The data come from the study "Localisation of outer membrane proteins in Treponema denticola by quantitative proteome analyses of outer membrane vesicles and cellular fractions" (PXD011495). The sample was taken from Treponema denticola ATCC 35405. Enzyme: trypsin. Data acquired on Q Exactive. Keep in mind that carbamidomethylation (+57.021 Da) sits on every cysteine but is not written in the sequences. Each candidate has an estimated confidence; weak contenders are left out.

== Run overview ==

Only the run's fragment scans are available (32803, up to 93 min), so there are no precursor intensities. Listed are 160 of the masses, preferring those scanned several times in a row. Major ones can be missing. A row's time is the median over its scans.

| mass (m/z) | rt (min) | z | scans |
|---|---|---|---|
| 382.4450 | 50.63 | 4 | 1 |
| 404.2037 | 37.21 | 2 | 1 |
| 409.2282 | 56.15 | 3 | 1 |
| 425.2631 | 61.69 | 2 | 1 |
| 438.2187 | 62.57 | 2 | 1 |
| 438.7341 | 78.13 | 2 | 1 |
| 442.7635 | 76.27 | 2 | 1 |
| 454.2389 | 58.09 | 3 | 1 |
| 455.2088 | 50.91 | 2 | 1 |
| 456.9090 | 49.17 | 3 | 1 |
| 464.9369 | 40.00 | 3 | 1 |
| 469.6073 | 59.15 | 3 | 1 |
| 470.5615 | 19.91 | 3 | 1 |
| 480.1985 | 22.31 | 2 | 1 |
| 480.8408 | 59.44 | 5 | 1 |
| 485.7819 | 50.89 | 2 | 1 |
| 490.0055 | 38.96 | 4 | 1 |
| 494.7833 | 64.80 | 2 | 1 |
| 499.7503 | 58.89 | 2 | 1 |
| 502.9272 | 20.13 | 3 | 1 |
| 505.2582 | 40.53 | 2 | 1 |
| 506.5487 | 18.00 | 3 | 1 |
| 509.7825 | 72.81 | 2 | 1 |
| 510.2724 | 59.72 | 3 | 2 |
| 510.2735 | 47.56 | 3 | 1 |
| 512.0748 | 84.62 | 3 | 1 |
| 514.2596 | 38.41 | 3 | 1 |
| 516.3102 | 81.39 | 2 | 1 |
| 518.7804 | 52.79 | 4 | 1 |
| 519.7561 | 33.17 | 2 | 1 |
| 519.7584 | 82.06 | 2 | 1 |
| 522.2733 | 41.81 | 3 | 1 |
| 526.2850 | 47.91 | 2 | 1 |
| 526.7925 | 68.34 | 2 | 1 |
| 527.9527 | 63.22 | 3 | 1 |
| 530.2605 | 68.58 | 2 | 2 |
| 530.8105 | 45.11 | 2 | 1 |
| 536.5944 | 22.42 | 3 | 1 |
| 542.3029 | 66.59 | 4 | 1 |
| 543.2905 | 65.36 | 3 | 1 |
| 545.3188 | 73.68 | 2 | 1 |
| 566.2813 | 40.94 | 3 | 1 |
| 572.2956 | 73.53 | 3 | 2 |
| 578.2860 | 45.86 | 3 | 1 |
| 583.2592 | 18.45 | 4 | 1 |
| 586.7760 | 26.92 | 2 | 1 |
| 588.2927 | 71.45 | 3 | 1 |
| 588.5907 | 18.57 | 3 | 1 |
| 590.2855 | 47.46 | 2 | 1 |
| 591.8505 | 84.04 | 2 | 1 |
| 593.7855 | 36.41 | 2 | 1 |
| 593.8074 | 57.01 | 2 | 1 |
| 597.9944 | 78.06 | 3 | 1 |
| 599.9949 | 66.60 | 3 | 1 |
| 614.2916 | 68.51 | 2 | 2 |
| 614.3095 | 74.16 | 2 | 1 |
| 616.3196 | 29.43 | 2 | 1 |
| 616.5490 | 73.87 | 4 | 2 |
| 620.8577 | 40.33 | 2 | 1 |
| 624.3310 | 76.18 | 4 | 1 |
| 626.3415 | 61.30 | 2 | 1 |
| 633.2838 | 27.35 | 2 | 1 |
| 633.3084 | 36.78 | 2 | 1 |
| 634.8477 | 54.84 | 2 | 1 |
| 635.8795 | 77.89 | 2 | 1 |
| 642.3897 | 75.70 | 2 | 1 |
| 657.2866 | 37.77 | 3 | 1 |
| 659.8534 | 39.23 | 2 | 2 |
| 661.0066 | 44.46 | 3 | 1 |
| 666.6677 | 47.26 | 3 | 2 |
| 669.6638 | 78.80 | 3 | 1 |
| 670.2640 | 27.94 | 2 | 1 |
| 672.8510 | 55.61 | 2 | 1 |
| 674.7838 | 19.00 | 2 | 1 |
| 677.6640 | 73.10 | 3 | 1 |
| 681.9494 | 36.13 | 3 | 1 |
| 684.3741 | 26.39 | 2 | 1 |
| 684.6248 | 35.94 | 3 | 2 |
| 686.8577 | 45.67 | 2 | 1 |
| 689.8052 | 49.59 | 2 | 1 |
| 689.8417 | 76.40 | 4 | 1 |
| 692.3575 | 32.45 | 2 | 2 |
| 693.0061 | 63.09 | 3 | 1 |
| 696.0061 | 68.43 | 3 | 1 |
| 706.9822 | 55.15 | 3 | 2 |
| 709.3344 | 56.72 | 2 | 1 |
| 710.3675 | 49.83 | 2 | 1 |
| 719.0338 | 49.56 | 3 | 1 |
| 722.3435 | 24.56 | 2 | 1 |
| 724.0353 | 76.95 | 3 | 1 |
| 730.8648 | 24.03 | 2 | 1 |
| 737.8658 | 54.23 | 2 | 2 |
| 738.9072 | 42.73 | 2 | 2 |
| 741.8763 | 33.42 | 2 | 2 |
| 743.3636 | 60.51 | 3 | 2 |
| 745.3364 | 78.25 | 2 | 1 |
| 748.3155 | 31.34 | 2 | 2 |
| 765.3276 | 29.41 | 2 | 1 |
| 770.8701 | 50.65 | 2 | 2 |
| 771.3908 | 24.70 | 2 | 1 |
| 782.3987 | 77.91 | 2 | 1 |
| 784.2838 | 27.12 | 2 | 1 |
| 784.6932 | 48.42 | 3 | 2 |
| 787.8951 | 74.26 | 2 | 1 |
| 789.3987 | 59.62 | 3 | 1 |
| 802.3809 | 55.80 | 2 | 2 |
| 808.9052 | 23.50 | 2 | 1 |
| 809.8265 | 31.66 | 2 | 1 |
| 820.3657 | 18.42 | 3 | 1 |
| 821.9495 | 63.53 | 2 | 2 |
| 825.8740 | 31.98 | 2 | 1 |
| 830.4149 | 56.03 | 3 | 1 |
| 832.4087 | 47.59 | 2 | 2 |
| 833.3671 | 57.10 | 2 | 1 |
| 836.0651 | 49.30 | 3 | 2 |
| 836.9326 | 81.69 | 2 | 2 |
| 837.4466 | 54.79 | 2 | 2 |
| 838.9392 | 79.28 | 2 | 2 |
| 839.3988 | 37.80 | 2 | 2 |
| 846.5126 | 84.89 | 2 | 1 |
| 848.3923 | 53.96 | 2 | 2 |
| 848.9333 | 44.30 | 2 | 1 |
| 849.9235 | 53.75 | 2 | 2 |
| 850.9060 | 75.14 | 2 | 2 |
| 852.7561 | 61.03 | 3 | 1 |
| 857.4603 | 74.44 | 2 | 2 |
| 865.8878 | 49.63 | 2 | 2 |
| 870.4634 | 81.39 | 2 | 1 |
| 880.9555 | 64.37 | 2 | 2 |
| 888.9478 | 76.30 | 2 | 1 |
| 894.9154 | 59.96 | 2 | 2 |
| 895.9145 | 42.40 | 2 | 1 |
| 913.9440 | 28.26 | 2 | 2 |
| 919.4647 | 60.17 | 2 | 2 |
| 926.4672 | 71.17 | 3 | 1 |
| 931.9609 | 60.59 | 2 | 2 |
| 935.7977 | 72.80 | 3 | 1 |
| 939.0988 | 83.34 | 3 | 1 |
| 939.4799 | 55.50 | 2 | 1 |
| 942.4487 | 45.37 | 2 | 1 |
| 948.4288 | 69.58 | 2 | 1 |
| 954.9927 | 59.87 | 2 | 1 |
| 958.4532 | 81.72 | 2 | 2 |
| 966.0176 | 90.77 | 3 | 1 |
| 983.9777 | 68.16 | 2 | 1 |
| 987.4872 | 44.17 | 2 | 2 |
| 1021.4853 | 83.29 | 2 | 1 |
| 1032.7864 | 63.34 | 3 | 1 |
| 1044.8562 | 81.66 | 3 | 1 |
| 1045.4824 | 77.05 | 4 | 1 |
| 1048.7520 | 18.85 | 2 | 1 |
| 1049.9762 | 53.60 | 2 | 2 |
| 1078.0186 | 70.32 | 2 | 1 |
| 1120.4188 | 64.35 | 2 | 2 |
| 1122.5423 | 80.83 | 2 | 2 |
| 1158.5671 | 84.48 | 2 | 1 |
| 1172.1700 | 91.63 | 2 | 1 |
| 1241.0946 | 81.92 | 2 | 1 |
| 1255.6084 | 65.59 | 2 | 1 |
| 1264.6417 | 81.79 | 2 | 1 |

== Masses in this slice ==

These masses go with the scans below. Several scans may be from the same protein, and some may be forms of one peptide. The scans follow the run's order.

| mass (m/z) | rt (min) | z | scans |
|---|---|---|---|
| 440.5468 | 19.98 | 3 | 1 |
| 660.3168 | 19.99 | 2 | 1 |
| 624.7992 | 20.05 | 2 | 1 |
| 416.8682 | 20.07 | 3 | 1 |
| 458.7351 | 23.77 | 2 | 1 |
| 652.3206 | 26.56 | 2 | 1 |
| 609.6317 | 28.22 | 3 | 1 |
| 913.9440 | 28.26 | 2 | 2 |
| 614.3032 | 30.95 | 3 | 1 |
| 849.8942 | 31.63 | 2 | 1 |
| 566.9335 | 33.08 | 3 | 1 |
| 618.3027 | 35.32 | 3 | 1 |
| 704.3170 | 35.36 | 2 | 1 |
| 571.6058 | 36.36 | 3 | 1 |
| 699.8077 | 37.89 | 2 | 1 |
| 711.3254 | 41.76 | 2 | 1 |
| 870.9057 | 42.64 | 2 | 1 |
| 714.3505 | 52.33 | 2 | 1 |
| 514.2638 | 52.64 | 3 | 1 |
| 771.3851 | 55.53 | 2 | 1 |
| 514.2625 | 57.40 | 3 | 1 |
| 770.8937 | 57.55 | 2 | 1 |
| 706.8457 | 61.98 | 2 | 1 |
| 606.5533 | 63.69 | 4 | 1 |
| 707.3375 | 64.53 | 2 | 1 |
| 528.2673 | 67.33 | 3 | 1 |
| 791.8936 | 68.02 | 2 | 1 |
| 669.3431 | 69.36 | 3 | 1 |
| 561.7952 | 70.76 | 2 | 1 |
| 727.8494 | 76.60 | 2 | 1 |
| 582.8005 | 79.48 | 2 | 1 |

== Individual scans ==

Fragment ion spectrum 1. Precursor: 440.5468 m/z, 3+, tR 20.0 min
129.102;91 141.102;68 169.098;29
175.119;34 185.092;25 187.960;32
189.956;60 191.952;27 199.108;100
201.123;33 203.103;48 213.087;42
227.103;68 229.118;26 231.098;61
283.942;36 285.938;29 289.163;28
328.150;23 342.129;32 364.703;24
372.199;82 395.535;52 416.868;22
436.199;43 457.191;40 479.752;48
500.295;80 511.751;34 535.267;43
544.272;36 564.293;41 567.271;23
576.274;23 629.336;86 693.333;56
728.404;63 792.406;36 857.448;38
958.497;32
Candidates:
1. APETEVEKM[Oxidation]NR (firm, 99%)
Annotated peaks:
175.119: y1
289.163: y2
436.199: y3
564.293: y4
693.333: y5
792.406: y6
511.751: y8 2+
576.274: y9 2+
416.868: y10 3+
169.098: b2
372.199: y3-CH4SO
500.295: y4-CH4SO
629.336: y5-CH4SO
728.404: y6-CH4SO
857.448: y7-CH4SO
958.497: y8-CH4SO
479.752: y8-CH4SO 2+
544.272: y9-CH4SO 2+
567.271: y9-H2O 2+
141.102: a2
328.150: int PET
457.191: int PETE

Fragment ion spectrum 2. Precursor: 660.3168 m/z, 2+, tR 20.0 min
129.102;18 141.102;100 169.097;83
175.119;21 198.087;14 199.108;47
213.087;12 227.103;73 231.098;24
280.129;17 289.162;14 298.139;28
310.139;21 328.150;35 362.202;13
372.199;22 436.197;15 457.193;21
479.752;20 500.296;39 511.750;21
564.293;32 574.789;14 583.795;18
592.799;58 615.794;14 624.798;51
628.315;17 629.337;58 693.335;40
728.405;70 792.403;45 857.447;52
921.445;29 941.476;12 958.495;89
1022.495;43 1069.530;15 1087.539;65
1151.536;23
The same neutral mass as scan 1, at another charge and at about the same time. Shared peaks include scan 1's b2, y1, y2, y3, y4, y5, y6 and y8 2+.
Candidates:
1. APETEVEKM[Oxidation]NR (firm, 99%)
Annotated peaks:
175.119: y1
289.162: y2
436.197: y3
564.293: y4
693.335: y5
792.403: y6
921.445: y7
1022.495: y8
511.750: y8 2+
1151.536: y9
624.798: y10 2+
169.097: b2
298.139: b3
372.199: y3-CH4SO
500.296: y4-CH4SO
629.337: y5-CH4SO
728.405: y6-CH4SO
857.447: y7-CH4SO
958.495: y8-CH4SO
479.752: y8-CH4SO 2+
1087.539: y9-CH4SO
592.799: y10-CH4SO 2+
615.794: y10-H2O 2+
280.129: b3-H2O
141.102: a2
628.315: p-CH4SO 2+
199.108: int PE-CO
213.087: int ET-H2O
227.103: int PE
231.098: int ET
310.139: int PET-H2O
328.150: int PET
457.193: int PETE

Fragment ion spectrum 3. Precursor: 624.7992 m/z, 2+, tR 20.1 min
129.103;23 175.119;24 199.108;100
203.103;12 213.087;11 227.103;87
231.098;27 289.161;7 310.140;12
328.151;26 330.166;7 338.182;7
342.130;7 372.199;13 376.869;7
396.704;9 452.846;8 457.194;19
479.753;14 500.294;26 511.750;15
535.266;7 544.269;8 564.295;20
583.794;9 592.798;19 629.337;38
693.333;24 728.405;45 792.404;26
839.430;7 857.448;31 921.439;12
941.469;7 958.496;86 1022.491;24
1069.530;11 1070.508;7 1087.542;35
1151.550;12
Relative to scan 1, the neutral mass is about 71.03 Da lighter. Shared peaks include scan 1's y1, y2, y4, y5, y6 and y8 2+.
Candidates:
1. PETEVEKM[Oxidation]NR (firm, 99%)
Annotated peaks:
175.119: y1
289.161: y2
564.295: y4
693.333: y5
792.404: y6
396.704: y6 2+
921.439: y7
1022.491: y8
511.750: y8 2+
227.103: b2
328.151: b3
457.194: b4
372.199: y3-CH4SO
500.294: y4-CH4SO
629.337: y5-CH4SO
728.405: y6-CH4SO
857.448: y7-CH4SO
958.496: y8-CH4SO
479.753: y8-CH4SO 2+
1087.542: y9-CH4SO
310.140: b3-H2O
199.108: a2
592.798: p-CH4SO 2+
203.103: int ET-CO
213.087: int ET-H2O
231.098: int ET
330.166: int TEV

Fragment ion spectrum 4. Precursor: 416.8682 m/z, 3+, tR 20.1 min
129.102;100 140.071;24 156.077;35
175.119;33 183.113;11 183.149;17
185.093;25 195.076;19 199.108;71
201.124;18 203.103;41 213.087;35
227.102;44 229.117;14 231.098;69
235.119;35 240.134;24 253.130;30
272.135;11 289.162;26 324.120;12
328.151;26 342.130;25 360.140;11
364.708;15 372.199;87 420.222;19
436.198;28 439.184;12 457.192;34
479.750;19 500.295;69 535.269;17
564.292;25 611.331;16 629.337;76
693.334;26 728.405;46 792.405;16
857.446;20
Same neutral mass as scan 3, in a different charge state and at about the same time. The peaks in common include that scan's b2, b3, b4, y1, y2, y4, y5 and y6.
Candidates:
1. PETEVEKM[Oxidation]NR (firm, 99%)
Annotated peaks:
175.119: y1
289.162: y2
436.198: y3
564.292: y4
693.334: y5
792.405: y6
227.102: b2
328.151: b3
457.192: b4
272.135: y2-NH3
372.199: y3-CH4SO
500.295: y4-CH4SO
629.337: y5-CH4SO
728.405: y6-CH4SO
857.446: y7-CH4SO
439.184: b4-H2O
199.108: a2
342.130: int ETE-H2O
360.140: int ETE

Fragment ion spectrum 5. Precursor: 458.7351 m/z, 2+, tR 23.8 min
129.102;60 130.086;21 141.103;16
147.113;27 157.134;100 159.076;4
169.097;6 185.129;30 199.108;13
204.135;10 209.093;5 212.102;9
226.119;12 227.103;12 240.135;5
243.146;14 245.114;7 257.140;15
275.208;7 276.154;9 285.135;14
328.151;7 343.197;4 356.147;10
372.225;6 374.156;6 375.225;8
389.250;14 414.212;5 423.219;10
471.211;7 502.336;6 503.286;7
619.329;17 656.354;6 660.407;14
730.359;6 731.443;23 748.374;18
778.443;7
Relative to scan 2, this peptide measures about 403.16 Da lighter. Shared peaks include that scan's b2. Shifted by that mass, divided by the ion's charge: that scan's y8 to 619.329 (y5 here), y9 to 748.374 (y6 here), y10 2+ to 423.219 (y7 2+ here).
Candidates:
1. APETE[Methyl]VEK (good, 85%)
Annotated peaks:
147.113: y1
276.154: y2
375.225: y3
619.329: y5
748.374: y6
423.219: y7 2+
169.097: b2
129.102: y1-H2O
130.086: y1-NH3
730.359: y6-H2O
414.212: y7-H2O 2+
141.103: a2
328.151: int PET
356.147: int ETE[Methyl]-H2O
374.156: int ETE[Methyl]
471.211: int PETE[Methyl]

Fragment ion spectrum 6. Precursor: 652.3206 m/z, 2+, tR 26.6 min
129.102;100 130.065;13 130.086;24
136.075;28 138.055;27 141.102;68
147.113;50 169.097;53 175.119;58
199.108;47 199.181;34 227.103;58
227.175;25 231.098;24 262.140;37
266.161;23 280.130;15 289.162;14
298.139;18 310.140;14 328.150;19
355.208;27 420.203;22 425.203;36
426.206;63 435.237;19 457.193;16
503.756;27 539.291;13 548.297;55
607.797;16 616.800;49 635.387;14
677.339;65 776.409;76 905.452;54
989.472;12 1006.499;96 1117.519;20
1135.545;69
Relative to scan 1, this peptide measures about 15.99 Da lighter. Shared peaks include that scan's b2, y1 and y2. Moved by the same mass, divided by the ion's charge: scan 1's y3 to 420.203, y4 to 548.297, y5 to 677.339, y6 to 776.409, y8 2+ to 503.756.
Candidates:
1. APETEVEKMNR (firm, 99%)
Annotated peaks:
175.119: y1
289.162: y2
420.203: y3
548.297: y4
677.339: y5
776.409: y6
905.452: y7
1006.499: y8
503.756: y8 2+
1135.545: y9
616.800: y10 2+
169.097: b2
298.139: b3
989.472: y8-NH3
607.797: y10-H2O 2+
280.130: b3-H2O
141.102: a2
199.108: int PE-CO
227.103: int PE
231.098: int ET
310.140: int PET-H2O
328.150: int PET
457.193: int PETE

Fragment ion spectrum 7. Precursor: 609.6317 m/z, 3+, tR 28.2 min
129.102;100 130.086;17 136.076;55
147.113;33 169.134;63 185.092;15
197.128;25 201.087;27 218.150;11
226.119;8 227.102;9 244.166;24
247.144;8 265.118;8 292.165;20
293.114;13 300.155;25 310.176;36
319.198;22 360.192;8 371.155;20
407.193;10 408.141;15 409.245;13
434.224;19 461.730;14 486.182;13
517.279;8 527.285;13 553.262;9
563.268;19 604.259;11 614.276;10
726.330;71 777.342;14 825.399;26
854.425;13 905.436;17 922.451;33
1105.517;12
Candidates:
1. KYKDPSGEPVYEDTAK (firm, 99%)
Annotated peaks:
147.113: y1
218.150: y2
319.198: y3
434.224: y4
563.268: y5
726.330: y6
825.399: y7
922.451: y8
461.730: y8 2+
292.165: b2
360.192: b6 2+
905.436: b8
129.102: y1-H2O
130.086: y1-NH3
517.279: b4-H2O
169.134: int PV-CO
185.092: int PS
197.128: int PV
227.102: int EP
265.118: int YE-CO
293.114: int YE
371.155: int PSGE
407.193: int YKD
408.141: int YED
604.259: int PVYED
136.076: Y immonium

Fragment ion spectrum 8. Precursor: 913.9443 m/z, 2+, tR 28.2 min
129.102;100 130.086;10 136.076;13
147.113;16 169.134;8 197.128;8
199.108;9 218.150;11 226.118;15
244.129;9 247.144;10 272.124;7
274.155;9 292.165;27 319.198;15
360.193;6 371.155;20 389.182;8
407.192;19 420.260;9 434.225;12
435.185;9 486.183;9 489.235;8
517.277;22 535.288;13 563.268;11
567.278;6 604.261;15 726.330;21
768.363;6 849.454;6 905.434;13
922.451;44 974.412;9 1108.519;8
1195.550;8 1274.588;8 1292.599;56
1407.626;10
Same neutral mass as scan 7, at another charge and at about the same time. Shared peaks include that scan's b8, y1, y2, y3, y4, y5, y6 and y8.
Candidates:
1. KYKDPSGEPVYEDTAK (firm, 99%)
Annotated peaks:
147.113: y1
218.150: y2
319.198: y3
434.225: y4
563.268: y5
726.330: y6
922.451: y8
1108.519: y10
1195.550: y11
1292.599: y12
1407.626: y13
768.363: y14 2+
292.165: b2
420.260: b3
535.288: b4
905.434: b8
129.102: y1-H2O
130.086: y1-NH3
1274.588: y12-H2O
274.155: b2-H2O
517.277: b4-H2O
169.134: int PV-CO
197.128: int PV
244.129: int KD
360.193: int PVY
371.155: int PSGE
407.192: int YKD
489.235: int EPVY
567.278: int PSGEPV
604.261: int PVYED
136.076: Y immonium

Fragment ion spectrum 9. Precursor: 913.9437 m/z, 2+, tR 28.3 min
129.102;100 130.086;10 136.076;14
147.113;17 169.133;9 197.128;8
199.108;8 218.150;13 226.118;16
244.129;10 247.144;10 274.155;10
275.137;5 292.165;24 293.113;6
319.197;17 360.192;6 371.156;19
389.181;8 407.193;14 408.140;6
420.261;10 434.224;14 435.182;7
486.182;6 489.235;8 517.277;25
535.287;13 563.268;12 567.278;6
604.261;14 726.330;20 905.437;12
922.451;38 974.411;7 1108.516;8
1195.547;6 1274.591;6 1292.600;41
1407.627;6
Same neutral mass as scan 7, at another charge and at about the same time. Shared peaks include scan 7's b8, y1, y2, y3, y4, y5, y6 and y8.
Candidates:
1. KYKDPSGEPVYEDTAK (firm, 99%)
Annotated peaks:
147.113: y1
218.150: y2
319.197: y3
434.224: y4
563.268: y5
726.330: y6
922.451: y8
1108.516: y10
1195.547: y11
1292.600: y12
1407.627: y13
292.165: b2
420.261: b3
535.287: b4
905.437: b8
129.102: y1-H2O
130.086: y1-NH3
1274.591: y12-H2O
274.155: b2-H2O
275.137: b2-NH3
517.277: b4-H2O
169.133: int PV-CO
197.128: int PV
244.129: int KD
293.113: int YE
360.192: int PVY
371.156: int PSGE
407.193: int YKD
408.140: int YED
489.235: int EPVY
567.278: int PSGEPV
604.261: int PVYED
136.076: Y immonium

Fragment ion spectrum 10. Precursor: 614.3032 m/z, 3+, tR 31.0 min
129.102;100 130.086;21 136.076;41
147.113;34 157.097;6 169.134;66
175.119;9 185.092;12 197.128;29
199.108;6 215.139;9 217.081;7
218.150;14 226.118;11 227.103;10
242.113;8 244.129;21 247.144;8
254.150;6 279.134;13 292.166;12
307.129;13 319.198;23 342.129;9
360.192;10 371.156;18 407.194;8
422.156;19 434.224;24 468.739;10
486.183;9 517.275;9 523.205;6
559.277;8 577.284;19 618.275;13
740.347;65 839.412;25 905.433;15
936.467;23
Relative to scan 8, the neutral mass is about 14.01 Da heavier. Recurring here: scan 8's b2, b8, y1, y2, y3 and y4. Shifted by that mass: scan 8's y5 to 577.284, y6 to 740.347, y8 to 936.467.
Candidates:
1. KYKDPSGEPVYE[Methyl]DTAK (good, 90%)
Annotated peaks:
147.113: y1
218.150: y2
319.198: y3
434.224: y4
577.284: y5
740.347: y6
839.412: y7
936.467: y8
468.739: y8 2+
292.166: b2
360.192: b6 2+
905.433: b8
129.102: y1-H2O
130.086: y1-NH3
559.277: y5-H2O
517.275: b4-H2O
157.097: int PS-CO
169.134: int PV-CO
185.092: int PS
197.128: int PV
199.108: int EP-CO
217.081: int DT
227.103: int EP
242.113: int PSG
244.129: int KD
279.134: int YE[Methyl]-CO
307.129: int YE[Methyl]
371.156: int PSGE
407.194: int YKD
422.156: int YE[Methyl]D
523.205: int YE[Methyl]DT
618.275: int PVYE[Methyl]D
136.076: Y immonium

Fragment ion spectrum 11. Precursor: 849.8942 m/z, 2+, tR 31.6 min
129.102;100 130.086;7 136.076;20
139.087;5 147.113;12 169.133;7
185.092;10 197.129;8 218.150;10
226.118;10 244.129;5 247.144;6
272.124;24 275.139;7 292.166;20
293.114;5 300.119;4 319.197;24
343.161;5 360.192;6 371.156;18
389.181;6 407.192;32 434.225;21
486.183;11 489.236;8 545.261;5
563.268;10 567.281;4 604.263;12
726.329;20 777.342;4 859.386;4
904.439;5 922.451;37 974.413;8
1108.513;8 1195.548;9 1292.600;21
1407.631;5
Relative to scan 9, the neutral mass is about 128.10 Da lighter. Shared peaks include that scan's y4, y5, y6, y8, y10, y11, y12 and y13. Shifted by that mass: scan 9's b3 to 292.166 (b2 here), b4 to 407.192 (b3 here), b8 to 777.342 (b7 here).
Candidates:
1. YKDPSGEPVYEDTAK (firm, 99%)
Annotated peaks:
147.113: y1
218.150: y2
319.197: y3
434.225: y4
563.268: y5
726.329: y6
922.451: y8
1108.513: y10
1195.548: y11
1292.600: y12
1407.631: y13
292.166: b2
407.192: b3
777.342: b7
129.102: y1-H2O
130.086: y1-NH3
545.261: y5-H2O
904.439: y8-H2O
275.139: b2-NH3
169.133: int PV-CO
185.092: int PS
197.129: int PV
244.129: int KD
293.114: int YE
300.119: int DPS
360.192: int PVY
371.156: int PSGE
489.236: int EPVY
567.281: int PSGEPV
604.263: int PVYED
136.076: Y immonium

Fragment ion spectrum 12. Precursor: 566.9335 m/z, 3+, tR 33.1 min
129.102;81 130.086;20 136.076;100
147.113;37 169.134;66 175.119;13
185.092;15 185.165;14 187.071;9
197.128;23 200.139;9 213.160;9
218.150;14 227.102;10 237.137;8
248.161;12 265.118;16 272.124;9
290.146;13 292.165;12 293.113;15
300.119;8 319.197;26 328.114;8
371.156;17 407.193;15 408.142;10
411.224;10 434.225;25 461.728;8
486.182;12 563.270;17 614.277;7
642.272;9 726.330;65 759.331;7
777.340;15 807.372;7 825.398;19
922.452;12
Same neutral mass as scan 11, at another charge. The peaks in common include scan 11's b7, y1, y2, y3, y4, y5, y6 and y8.
Candidates:
1. YKDPSGEPVYEDTAK (firm, 99%)
Annotated peaks:
147.113: y1
218.150: y2
319.197: y3
434.225: y4
563.270: y5
726.330: y6
825.398: y7
922.452: y8
461.728: y8 2+
292.165: b2
407.193: b3
777.340: b7
129.102: y1-H2O
130.086: y1-NH3
200.139: y2-H2O
759.331: b7-H2O
169.134: int PV-CO
185.092: int PS
187.071: int GE
197.128: int PV
227.102: int EP
265.118: int YE-CO
293.113: int YE
300.119: int DPS
371.156: int PSGE
408.142: int YED
136.076: Y immonium

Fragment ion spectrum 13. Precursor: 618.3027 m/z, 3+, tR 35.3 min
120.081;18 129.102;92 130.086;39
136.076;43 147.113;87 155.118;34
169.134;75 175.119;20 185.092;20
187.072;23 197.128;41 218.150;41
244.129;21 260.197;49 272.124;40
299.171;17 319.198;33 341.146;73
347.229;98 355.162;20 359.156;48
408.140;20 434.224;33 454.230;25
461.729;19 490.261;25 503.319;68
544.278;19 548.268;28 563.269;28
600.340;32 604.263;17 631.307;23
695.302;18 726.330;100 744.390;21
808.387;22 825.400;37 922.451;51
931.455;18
Relative to scan 8, this peptide measures about 26.01 Da heavier. Recurring here: that scan's y1, y2, y3, y4, y5, y6 and y8. Shifted by that mass: scan 8's b8 to 931.455.
Candidates:
1. [Delta:H(2)C(2)]-KYKDPSGEPVYEDTAK (good, 90%)
Annotated peaks:
147.113: y1
218.150: y2
319.198: y3
434.224: y4
563.269: y5
726.330: y6
825.400: y7
922.451: y8
461.729: y8 2+
155.118: b1
931.455: b8
129.102: y1-H2O
130.086: y1-NH3
544.278: b4-NH3
169.134: int PV-CO
185.092: int PS
187.072: int GE
197.128: int PV
244.129: int KD
408.140: int YED
604.263: int PVYED
136.076: Y immonium

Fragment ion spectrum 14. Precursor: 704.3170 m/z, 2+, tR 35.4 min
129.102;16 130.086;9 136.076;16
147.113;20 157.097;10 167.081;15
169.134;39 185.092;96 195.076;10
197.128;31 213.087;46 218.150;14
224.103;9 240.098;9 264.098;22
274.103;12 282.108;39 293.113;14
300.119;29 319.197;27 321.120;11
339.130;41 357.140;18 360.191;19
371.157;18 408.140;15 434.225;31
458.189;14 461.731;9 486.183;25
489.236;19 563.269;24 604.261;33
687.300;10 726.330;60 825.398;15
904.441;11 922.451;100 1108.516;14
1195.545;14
Relative to scan 11, this peptide measures about 291.15 Da lighter. Shared peaks include scan 11's y2, y3, y4, y5, y6, y8, y10 and y11. Moved by the same mass: scan 11's b7 to 486.183 (b5 here).
Candidates:
1. DPSGEPVYEDTAK (firm, 99%)
Annotated peaks:
147.113: y1
218.150: y2
319.197: y3
434.225: y4
563.269: y5
726.330: y6
825.398: y7
922.451: y8
461.731: y8 2+
1108.516: y10
1195.545: y11
213.087: b2
300.119: b3
357.140: b4
486.183: b5
129.102: y1-H2O
130.086: y1-NH3
904.441: y8-H2O
195.076: b2-H2O
282.108: b3-H2O
339.130: b4-H2O
185.092: a2
458.189: a5
169.134: int PV-CO
197.128: int PV
274.103: int SGE
293.113: int YE
360.191: int PVY
371.157: int PSGE
408.140: int YED
489.236: int EPVY
604.261: int PVYED
136.076: Y immonium

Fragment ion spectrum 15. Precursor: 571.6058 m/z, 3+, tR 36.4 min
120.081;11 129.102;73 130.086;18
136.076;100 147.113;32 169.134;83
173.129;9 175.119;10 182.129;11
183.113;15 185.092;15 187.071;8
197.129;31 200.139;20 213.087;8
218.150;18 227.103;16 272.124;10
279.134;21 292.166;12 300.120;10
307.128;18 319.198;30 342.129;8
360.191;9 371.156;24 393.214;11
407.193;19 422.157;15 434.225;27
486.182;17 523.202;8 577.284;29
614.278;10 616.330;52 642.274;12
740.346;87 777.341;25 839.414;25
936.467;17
Against scan 12, the neutral mass is about 14.02 Da heavier. Recurring here: scan 12's b2, b3, b7, y1, y2, y3 and y4. Shifted by that mass: that scan's y5 to 577.284, y6 to 740.346, y7 to 839.414, y8 to 936.467.
Candidates:
1. YKDPSGEPVYE[Methyl]DTAK (good, 90%)
Annotated peaks:
147.113: y1
218.150: y2
319.198: y3
434.225: y4
577.284: y5
740.346: y6
839.414: y7
936.467: y8
292.166: b2
407.193: b3
777.341: b7
129.102: y1-H2O
130.086: y1-NH3
200.139: y2-H2O
169.134: int PV-CO
185.092: int PS
187.071: int GE
197.129: int PV
213.087: int DP
227.103: int EP
279.134: int YE[Methyl]-CO
300.120: int DPS
307.128: int YE[Methyl]
360.191: int PVY
371.156: int PSGE
422.157: int YE[Methyl]D
523.202: int YE[Methyl]DT
136.076: Y immonium

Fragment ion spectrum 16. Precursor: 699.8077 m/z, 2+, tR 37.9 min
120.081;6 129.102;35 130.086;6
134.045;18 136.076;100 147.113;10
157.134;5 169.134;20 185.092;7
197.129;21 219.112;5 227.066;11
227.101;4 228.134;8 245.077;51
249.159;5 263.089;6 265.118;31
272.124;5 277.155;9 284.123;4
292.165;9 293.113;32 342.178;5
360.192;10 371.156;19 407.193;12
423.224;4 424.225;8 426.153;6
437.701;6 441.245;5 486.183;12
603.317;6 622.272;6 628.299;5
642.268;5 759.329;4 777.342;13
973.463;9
Against scan 11, the neutral mass is about 300.17 Da lighter. Shared peaks include that scan's b2, b3 and b7. Moved by the same mass: that scan's y5 to 263.089 (y2 here), y6 to 426.153 (y3 here), y8 to 622.272 (y5 here).
Candidates:
1. YKDPSGEPVYED (firm, 99%)
Annotated peaks:
134.045: y1
263.089: y2
426.153: y3
622.272: y5
292.165: b2
407.193: b3
777.342: b7
437.701: b8 2+
973.463: b9
245.077: y2-H2O
759.329: b7-H2O
169.134: int PV-CO
185.092: int PS
197.129: int PV
227.101: int EP
265.118: int YE-CO
284.123: int GEP
293.113: int YE
360.192: int PVY
371.156: int PSGE
136.076: Y immonium

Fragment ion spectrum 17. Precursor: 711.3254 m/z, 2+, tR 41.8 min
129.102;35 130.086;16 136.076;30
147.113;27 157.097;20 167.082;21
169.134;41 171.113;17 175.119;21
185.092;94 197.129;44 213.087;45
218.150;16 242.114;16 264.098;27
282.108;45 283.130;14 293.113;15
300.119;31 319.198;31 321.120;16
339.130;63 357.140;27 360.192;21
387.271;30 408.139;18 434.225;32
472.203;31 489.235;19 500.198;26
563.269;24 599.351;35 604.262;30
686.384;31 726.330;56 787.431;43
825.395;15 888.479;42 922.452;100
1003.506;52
Relative to scan 14, this peptide measures about 14.02 Da heavier. Recurring here: that scan's y1, y2, y3, y4, y5, y6, y7 and y8. Shifted by that mass: that scan's b5 to 500.198.
Candidates:
1. DPSGE[Methyl]PVYEDTAK (good, 90%)
Annotated peaks:
147.113: y1
218.150: y2
319.198: y3
434.225: y4
563.269: y5
726.330: y6
825.395: y7
922.452: y8
213.087: b2
300.119: b3
357.140: b4
500.198: b5
129.102: y1-H2O
130.086: y1-NH3
282.108: b3-H2O
339.130: b4-H2O
185.092: a2
472.203: a5
169.134: int PV-CO
197.129: int PV
242.114: int PSG
293.113: int YE
360.192: int PVY
408.139: int YED
489.235: int PVYE
604.262: int PVYED
136.076: Y immonium

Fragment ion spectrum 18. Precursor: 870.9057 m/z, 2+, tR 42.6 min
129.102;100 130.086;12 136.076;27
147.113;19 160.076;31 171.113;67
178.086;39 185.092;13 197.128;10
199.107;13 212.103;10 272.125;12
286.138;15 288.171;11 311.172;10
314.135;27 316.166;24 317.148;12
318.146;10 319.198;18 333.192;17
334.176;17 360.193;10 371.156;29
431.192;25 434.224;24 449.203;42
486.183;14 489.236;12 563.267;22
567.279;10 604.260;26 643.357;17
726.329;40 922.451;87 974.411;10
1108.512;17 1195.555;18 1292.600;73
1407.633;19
Compared with scan 12, this peptide measures about 42.02 Da heavier. Shared peaks include scan 12's y1, y3, y4, y5, y6 and y8. Moved by the same mass: scan 12's b2 to 334.176, b3 to 449.203.
Candidates:
1. [Acetyl]-YKDPSGEPVYEDTAK (fair, 80%)
2. YK[Acetyl]DPSGEPVYEDTAK (speculative, 5%)
Annotated peaks for the first candidate:
147.113: y1
319.198: y3
434.224: y4
563.267: y5
726.329: y6
922.451: y8
1108.512: y10
1195.555: y11
1292.600: y12
1407.633: y13
334.176: b2
449.203: b3
129.102: y1-H2O
130.086: y1-NH3
316.166: b2-H2O
317.148: b2-NH3
431.192: b3-H2O
178.086: a1
185.092: int PS
197.128: int PV
360.193: int PVY
371.156: int PSGE
489.236: int EPVY
567.279: int PSGEPV
604.260: int PVYED
136.076: Y immonium

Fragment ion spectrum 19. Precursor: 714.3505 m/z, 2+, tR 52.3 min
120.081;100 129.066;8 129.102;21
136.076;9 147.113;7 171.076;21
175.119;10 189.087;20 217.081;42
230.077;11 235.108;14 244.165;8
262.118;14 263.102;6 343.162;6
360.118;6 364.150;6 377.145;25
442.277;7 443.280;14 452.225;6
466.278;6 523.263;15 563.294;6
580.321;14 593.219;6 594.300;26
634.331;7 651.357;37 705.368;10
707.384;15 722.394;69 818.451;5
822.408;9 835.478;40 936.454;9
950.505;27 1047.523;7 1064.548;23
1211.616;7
Candidates:
1. TDFNDLAANYRK (firm, 99%)
Annotated peaks:
147.113: y1
466.278: y3
580.321: y4
651.357: y5
722.394: y6
835.478: y7
950.505: y8
1064.548: y9
1211.616: y10
217.081: b2
364.150: b3
593.219: b5
129.102: y1-H2O
563.294: y4-NH3
634.331: y5-NH3
705.368: y6-NH3
818.451: y7-NH3
1047.523: y9-NH3
189.087: a2
230.077: int ND
235.108: int DF-CO
262.118: int FN
263.102: int DF
343.162: int NDL
377.145: int DFN
120.081: F immonium
136.076: Y immonium

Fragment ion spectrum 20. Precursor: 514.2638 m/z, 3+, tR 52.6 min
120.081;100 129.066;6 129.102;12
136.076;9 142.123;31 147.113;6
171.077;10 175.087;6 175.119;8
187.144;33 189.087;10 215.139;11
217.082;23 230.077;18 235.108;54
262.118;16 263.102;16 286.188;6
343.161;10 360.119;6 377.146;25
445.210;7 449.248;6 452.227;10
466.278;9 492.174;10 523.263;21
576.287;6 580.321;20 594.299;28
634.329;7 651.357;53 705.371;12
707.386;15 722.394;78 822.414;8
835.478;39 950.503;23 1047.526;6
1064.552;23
Against scan 19, the neutral mass is about 113.08 Da heavier. Recurring here: scan 19's y1, y3, y4, y5, y6, y7, y8 and y9.
Candidates:
1. ITDFNDLAANYRK (firm, 99%)
Annotated peaks:
147.113: y1
466.278: y3
580.321: y4
651.357: y5
722.394: y6
835.478: y7
950.503: y8
1064.552: y9
215.139: b2
129.102: y1-H2O
286.188: y2-NH3
449.248: y3-NH3
634.329: y5-NH3
705.371: y6-NH3
1047.526: y9-NH3
187.144: a2
189.087: int TD-CO
217.082: int TD
230.077: int ND
235.108: int DF-CO
262.118: int FN
263.102: int DF
343.161: int NDL
377.146: int DFN
492.174: int DFND
120.081: F immonium
136.076: Y immonium

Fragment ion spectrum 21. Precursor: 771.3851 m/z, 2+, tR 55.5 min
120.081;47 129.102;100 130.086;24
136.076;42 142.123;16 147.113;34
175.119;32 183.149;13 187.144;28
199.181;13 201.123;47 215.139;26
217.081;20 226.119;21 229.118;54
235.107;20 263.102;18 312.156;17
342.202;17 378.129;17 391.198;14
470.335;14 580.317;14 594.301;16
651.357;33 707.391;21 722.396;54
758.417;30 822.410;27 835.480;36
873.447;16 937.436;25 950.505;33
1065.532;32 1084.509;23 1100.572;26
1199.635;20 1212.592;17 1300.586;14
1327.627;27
Relative to scan 20, this peptide measures about 0.99 Da heavier. Shared peaks include that scan's b2, y1, y4, y5, y6, y7 and y8. Shifted by that mass: that scan's y9 to 1065.532.
Candidates:
1. ITDFN[Deamidated]DLAANYRK (firm, 99%)
Annotated peaks:
147.113: y1
580.317: y4
651.357: y5
722.396: y6
835.480: y7
950.505: y8
1065.532: y9
1212.592: y10
1327.627: y11
215.139: b2
129.102: y1-H2O
130.086: y1-NH3
312.156: b3-H2O
187.144: a2
201.123: int DL-CO
217.081: int TD
229.118: int DL
235.107: int DF-CO
263.102: int DF
378.129: int DFN[Deamidated]
120.081: F immonium
136.076: Y immonium

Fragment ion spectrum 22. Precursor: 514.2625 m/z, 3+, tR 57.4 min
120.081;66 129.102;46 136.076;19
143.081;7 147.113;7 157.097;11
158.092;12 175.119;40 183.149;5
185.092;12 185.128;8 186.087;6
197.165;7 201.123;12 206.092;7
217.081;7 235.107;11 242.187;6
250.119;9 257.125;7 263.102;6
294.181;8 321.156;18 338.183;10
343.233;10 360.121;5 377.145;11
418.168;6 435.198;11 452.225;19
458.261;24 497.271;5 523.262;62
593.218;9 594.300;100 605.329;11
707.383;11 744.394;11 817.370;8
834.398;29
Candidates:
1. KITDFNDLAANYR (firm, 99%)
Annotated peaks:
175.119: y1
338.183: y2
452.225: y3
523.262: y4
594.300: y5
707.383: y6
242.187: b2
343.233: b3
458.261: b4
605.329: b5
834.398: b7
158.092: y1-NH3
321.156: y2-NH3
435.198: y3-NH3
817.370: b7-NH3
143.081: int AA
185.128: int LA
186.087: int AN
217.081: int TD
235.107: int DF-CO
257.125: int AAN
263.102: int DF
377.145: int DFN
120.081: F immonium
136.076: Y immonium

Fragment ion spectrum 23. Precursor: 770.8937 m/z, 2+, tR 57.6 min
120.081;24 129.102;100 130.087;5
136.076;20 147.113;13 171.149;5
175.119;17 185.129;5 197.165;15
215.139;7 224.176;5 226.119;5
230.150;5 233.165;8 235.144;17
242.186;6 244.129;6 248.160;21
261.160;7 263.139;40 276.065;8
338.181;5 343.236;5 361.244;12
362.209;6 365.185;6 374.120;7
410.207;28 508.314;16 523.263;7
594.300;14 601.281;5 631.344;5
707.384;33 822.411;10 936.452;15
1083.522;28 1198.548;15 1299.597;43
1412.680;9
Same neutral mass as scan 22, in a different charge state and at about the same time. Shared peaks include that scan's b2, b3, y1, y2, y4, y5 and y6.
Candidates:
1. KITDFNDLAANYR (firm, 99%)
Annotated peaks:
175.119: y1
338.181: y2
523.263: y4
594.300: y5
707.384: y6
822.411: y7
936.452: y8
1083.522: y9
1198.548: y10
1299.597: y11
1412.680: y12
242.186: b2
343.236: b3
224.176: b2-H2O
185.129: int LA
215.139: int IT
120.081: F immonium
136.076: Y immonium

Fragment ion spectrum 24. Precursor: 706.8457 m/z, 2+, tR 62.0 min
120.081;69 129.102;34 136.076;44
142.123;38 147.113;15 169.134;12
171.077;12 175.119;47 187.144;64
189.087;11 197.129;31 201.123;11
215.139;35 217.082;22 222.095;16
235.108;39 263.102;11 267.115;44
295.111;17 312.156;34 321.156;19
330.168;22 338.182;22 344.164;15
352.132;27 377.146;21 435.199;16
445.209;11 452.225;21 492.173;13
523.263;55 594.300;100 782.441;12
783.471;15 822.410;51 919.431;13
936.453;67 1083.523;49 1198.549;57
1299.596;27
Against scan 22, this peptide measures about 128.09 Da lighter. Recurring here: scan 22's y1, y2, y3, y4 and y5. Moved by the same mass: scan 22's b3 to 215.139 (b2 here), b4 to 330.168 (b3 here).
Candidates:
1. ITDFNDLAANYR (firm, 99%)
Annotated peaks:
175.119: y1
338.182: y2
452.225: y3
523.263: y4
594.300: y5
822.410: y7
936.453: y8
1083.523: y9
1198.549: y10
1299.596: y11
215.139: b2
330.168: b3
321.156: y2-NH3
435.199: y3-NH3
919.431: y8-NH3
197.129: b2-H2O
312.156: b3-H2O
187.144: a2
189.087: int TD-CO
217.082: int TD
235.108: int DF-CO
263.102: int DF
377.146: int DFN
492.173: int DFND
120.081: F immonium
136.076: Y immonium

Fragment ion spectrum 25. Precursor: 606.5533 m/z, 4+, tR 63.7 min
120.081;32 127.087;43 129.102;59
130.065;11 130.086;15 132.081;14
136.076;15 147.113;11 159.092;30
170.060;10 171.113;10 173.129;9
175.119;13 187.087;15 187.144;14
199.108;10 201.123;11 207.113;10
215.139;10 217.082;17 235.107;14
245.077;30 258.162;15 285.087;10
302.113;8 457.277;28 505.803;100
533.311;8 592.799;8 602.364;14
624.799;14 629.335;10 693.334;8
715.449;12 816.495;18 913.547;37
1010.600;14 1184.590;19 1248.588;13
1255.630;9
Against scan 2, the neutral mass is about 1103.57 Da heavier. Shared peaks include scan 2's y1, y5 and y10 2+.
Candidates:
1. VWDEISFVKAPETEVEKM[Oxidation]NR (tentative, 60%)
Annotated peaks:
175.119: y1
693.334: y5
1248.588: y10
624.799: y10 2+
629.335: y5-CH4SO
1184.590: y10-CH4SO
592.799: y10-CH4SO 2+
1255.630: b11-NH3
258.162: a2
120.081: F immonium
159.092: W immonium

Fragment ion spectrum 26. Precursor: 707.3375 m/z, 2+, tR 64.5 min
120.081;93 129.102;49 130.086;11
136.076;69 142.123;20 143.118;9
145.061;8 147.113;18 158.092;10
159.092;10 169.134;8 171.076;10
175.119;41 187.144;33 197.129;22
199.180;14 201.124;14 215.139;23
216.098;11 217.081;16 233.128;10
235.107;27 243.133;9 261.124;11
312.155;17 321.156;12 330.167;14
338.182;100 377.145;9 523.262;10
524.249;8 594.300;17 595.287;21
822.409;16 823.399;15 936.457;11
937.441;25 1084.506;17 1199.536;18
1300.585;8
Compared with scan 24, this peptide measures about 0.98 Da heavier. The peaks in common include that scan's b2, b3, y1 and y2. Moved by the same mass: that scan's y4 to 524.249, y5 to 595.287, y7 to 823.399, y8 to 937.441, y9 to 1084.506.
Candidates:
1. ITDFNDLAAN[Deamidated]YR (good, 90%)
2. ITDFN[Deamidated]DLAANYR (speculative, 5%)
Annotated peaks for the first candidate:
175.119: y1
338.182: y2
524.249: y4
595.287: y5
823.399: y7
937.441: y8
1084.506: y9
1199.536: y10
1300.585: y11
215.139: b2
330.167: b3
158.092: y1-NH3
321.156: y2-NH3
197.129: b2-H2O
312.155: b3-H2O
187.144: a2
217.081: int TD
377.145: int DFN
120.081: F immonium
136.076: Y immonium

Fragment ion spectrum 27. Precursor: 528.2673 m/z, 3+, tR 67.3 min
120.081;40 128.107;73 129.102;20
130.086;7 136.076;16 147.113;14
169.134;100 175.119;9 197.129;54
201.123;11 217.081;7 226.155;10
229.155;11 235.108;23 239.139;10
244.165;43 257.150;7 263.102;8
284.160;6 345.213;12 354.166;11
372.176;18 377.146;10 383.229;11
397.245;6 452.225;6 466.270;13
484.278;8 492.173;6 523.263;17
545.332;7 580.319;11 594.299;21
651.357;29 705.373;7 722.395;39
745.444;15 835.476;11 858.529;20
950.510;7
Compared with scan 20, the neutral mass is about 42.01 Da heavier. The peaks in common include scan 20's y1, y4, y5, y6, y7 and y8. Shifted by that mass: scan 20's b2 to 257.150.
Candidates:
1. [Acetyl]-ITDFNDLAANYRK (good, 85%)
Annotated peaks:
147.113: y1
580.319: y4
651.357: y5
722.395: y6
835.476: y7
950.510: y8
257.150: b2
372.176: b3
129.102: y1-H2O
130.086: y1-NH3
705.373: y6-NH3
239.139: b2-H2O
354.166: b3-H2O
128.107: a1
229.155: a2
217.081: int TD
235.108: int DF-CO
263.102: int DF
377.146: int DFN
492.173: int DFND
120.081: F immonium
136.076: Y immonium

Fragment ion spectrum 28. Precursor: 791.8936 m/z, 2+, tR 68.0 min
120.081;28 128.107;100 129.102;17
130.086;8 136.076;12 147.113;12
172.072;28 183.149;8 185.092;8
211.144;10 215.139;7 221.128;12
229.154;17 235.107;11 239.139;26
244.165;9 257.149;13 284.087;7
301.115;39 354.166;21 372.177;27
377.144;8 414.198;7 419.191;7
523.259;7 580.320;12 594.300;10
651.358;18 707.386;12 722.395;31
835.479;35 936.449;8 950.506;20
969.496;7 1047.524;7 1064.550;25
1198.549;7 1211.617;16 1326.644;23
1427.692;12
Same neutral mass as scan 27, at another charge. Recurring here: that scan's b2, b3, y1, y4, y5, y6, y7 and y8.
Candidates:
1. [Acetyl]-ITDFNDLAANYRK (good, 85%)
Annotated peaks:
147.113: y1
580.320: y4
651.358: y5
722.395: y6
835.479: y7
950.506: y8
1064.550: y9
1211.617: y10
1326.644: y11
1427.692: y12
257.149: b2
372.177: b3
129.102: y1-H2O
130.086: y1-NH3
1047.524: y9-NH3
239.139: b2-H2O
354.166: b3-H2O
128.107: a1
229.154: a2
377.144: int DFN
414.198: int NDLA
120.081: F immonium
136.076: Y immonium

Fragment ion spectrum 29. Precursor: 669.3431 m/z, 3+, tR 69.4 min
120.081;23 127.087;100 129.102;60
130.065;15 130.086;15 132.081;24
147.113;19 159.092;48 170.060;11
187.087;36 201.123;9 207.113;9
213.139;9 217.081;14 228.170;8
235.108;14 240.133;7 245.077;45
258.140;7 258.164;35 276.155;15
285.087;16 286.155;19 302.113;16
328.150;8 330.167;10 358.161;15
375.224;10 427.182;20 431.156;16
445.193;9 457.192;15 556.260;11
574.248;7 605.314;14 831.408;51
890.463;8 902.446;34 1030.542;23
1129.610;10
Relative to scan 5, this peptide measures about 1089.55 Da heavier. Recurring here: that scan's y1, y2 and y3.
Candidates:
1. VWDEISFVKAPETEVEK (firm, 99%)
Annotated peaks:
147.113: y1
276.155: y2
375.224: y3
605.314: y5
831.408: y7
902.446: y8
1030.542: y9
1129.610: y10
286.155: b2
129.102: y1-H2O
130.086: y1-NH3
328.150: int PET
330.167: int EIS
358.161: int DEI
431.156: int WDE
445.193: int DEIS
457.192: int PETE
556.260: int PETEV
120.081: F immonium
159.092: W immonium

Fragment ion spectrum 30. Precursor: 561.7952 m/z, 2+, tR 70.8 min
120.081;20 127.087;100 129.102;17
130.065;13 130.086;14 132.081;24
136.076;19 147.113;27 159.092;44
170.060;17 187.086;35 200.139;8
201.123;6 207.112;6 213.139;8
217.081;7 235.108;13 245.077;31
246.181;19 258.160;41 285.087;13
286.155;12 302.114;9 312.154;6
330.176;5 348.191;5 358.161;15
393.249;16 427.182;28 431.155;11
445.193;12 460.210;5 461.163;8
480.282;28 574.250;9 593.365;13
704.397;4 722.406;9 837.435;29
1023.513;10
Compared with scan 29, the neutral mass is about 883.43 Da lighter. Shared peaks include that scan's b2 and y1. Moved by the same mass: that scan's y10 to 246.181 (y2 here).
Candidates:
1. VWDEISFVK (firm, 99%)
Annotated peaks:
147.113: y1
246.181: y2
393.249: y3
480.282: y4
593.365: y5
722.406: y6
837.435: y7
1023.513: y8
286.155: b2
129.102: y1-H2O
130.086: y1-NH3
704.397: y6-H2O
258.160: a2
348.191: int ISF
358.161: int DEI
431.155: int WDE
445.193: int DEIS
120.081: F immonium
159.092: W immonium

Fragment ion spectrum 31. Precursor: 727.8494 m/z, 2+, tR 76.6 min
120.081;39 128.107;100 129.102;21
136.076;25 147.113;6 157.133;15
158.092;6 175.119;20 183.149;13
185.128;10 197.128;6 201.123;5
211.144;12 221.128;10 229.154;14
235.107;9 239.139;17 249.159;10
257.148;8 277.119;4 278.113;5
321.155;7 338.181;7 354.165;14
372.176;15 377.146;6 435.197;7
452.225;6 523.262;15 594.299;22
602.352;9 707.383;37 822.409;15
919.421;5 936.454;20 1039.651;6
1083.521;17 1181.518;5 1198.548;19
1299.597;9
Against scan 24, this peptide measures about 42.01 Da heavier. Shared peaks include scan 24's y3, y4, y5, y7, y8, y9, y10 and y11. Shifted by that mass: scan 24's b2 to 257.148, b3 to 372.176.
Candidates:
1. [Acetyl]-ITDFNDLAANYR (good, 90%)
Annotated peaks:
175.119: y1
338.181: y2
452.225: y3
523.262: y4
594.299: y5
707.383: y6
822.409: y7
936.454: y8
1083.521: y9
1198.548: y10
1299.597: y11
257.148: b2
372.176: b3
158.092: y1-NH3
321.155: y2-NH3
435.197: y3-NH3
919.421: y8-NH3
1181.518: y10-NH3
239.139: b2-H2O
354.165: b3-H2O
128.107: a1
229.154: a2
157.133: int LA-CO
185.128: int LA
278.113: int NY
377.146: int DFN
120.081: F immonium
136.076: Y immonium

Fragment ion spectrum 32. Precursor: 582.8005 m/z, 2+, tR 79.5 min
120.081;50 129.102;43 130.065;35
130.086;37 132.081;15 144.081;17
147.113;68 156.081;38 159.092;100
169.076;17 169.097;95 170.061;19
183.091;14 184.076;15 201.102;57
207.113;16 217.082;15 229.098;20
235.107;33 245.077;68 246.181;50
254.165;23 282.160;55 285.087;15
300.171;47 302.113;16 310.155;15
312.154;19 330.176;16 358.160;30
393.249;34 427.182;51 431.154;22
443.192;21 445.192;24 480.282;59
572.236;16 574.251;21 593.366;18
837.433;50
Compared with scan 30, the neutral mass is about 42.01 Da heavier. Shared peaks include that scan's y1, y2, y3, y4, y5 and y7.
Candidates:
1. [Acetyl]-VWDEISFVK (good, 90%)
Annotated peaks:
147.113: y1
246.181: y2
393.249: y3
480.282: y4
593.366: y5
837.433: y7
443.192: b3
572.236: b4
129.102: y1-H2O
130.086: y1-NH3
310.155: b2-H2O
300.171: a2
207.113: int SF-CO
217.082: int DE-CO
235.107: int SF
245.077: int DE
302.113: int WD
358.160: int DEI
431.154: int WDE
445.192: int DEIS
120.081: F immonium
159.092: W immonium

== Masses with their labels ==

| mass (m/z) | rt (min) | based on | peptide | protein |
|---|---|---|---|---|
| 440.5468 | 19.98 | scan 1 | APETEVEKM[Oxidation]NR | cfpA |
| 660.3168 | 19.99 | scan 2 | APETEVEKM[Oxidation]NR | cfpA |
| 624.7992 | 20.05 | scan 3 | PETEVEKM[Oxidation]NR | cfpA |
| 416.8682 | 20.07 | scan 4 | PETEVEKM[Oxidation]NR | cfpA |
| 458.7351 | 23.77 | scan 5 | APETE[Methyl]VEK | cfpA |
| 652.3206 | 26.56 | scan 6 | APETEVEKMNR | cfpA |
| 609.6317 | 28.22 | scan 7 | KYKDPSGEPVYEDTAK | cfpA |
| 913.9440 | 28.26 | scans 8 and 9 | KYKDPSGEPVYEDTAK | cfpA |
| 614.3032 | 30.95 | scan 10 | KYKDPSGEPVYE[Methyl]DTAK | cfpA |
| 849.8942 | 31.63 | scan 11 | YKDPSGEPVYEDTAK | cfpA |
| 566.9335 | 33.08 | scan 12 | YKDPSGEPVYEDTAK | cfpA |
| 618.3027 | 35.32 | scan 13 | [Delta:H(2)C(2)]-KYKDPSGEPVYEDTAK | cfpA |
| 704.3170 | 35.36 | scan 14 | DPSGEPVYEDTAK | cfpA |
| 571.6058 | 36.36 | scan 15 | YKDPSGEPVYE[Methyl]DTAK | cfpA |
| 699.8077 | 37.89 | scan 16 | YKDPSGEPVYED | cfpA |
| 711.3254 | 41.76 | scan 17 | DPSGE[Methyl]PVYEDTAK | cfpA |
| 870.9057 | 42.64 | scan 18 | [Acetyl]-YKDPSGEPVYEDTAK (site uncertain) | cfpA |
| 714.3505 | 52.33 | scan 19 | TDFNDLAANYRK | cfpA |
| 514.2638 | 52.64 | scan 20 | ITDFNDLAANYRK | cfpA |
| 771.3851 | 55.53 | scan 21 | ITDFN[Deamidated]DLAANYRK | cfpA |
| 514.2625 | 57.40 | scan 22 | KITDFNDLAANYR | cfpA |
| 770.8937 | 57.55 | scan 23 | KITDFNDLAANYR | cfpA |
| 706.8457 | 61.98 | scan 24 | ITDFNDLAANYR | cfpA |
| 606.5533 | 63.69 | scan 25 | VWDEISFVKAPETEVEKM[Oxidation]NR (uncertain) | cfpA, if the peptide is right |
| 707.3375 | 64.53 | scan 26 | ITDFNDLAAN[Deamidated]YR (site uncertain) | cfpA |
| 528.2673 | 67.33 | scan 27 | [Acetyl]-ITDFNDLAANYRK | cfpA |
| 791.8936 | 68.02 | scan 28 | [Acetyl]-ITDFNDLAANYRK | cfpA |
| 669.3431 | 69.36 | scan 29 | VWDEISFVKAPETEVEK | cfpA |
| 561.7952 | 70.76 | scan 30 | VWDEISFVK | cfpA |
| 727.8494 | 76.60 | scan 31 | [Acetyl]-ITDFNDLAANYR | cfpA |
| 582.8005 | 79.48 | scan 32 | [Acetyl]-VWDEISFVK | cfpA |

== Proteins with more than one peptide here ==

- Scans 1, 2, 3, 4, 5, 6, 7, 8, 9, 10, 11, 12, 13, 14, 15, 16, 17, 18, 19, 20, 21, 22, 23, 24, 26, 27, 28, 29, 30, 31 and 32: 13 peptides of Cytoplasmic filament protein A (cfpA, Q73PF7). These scans cover residues 435-448 and 453-488 of its 682 residues. Scan 25 may belong here too.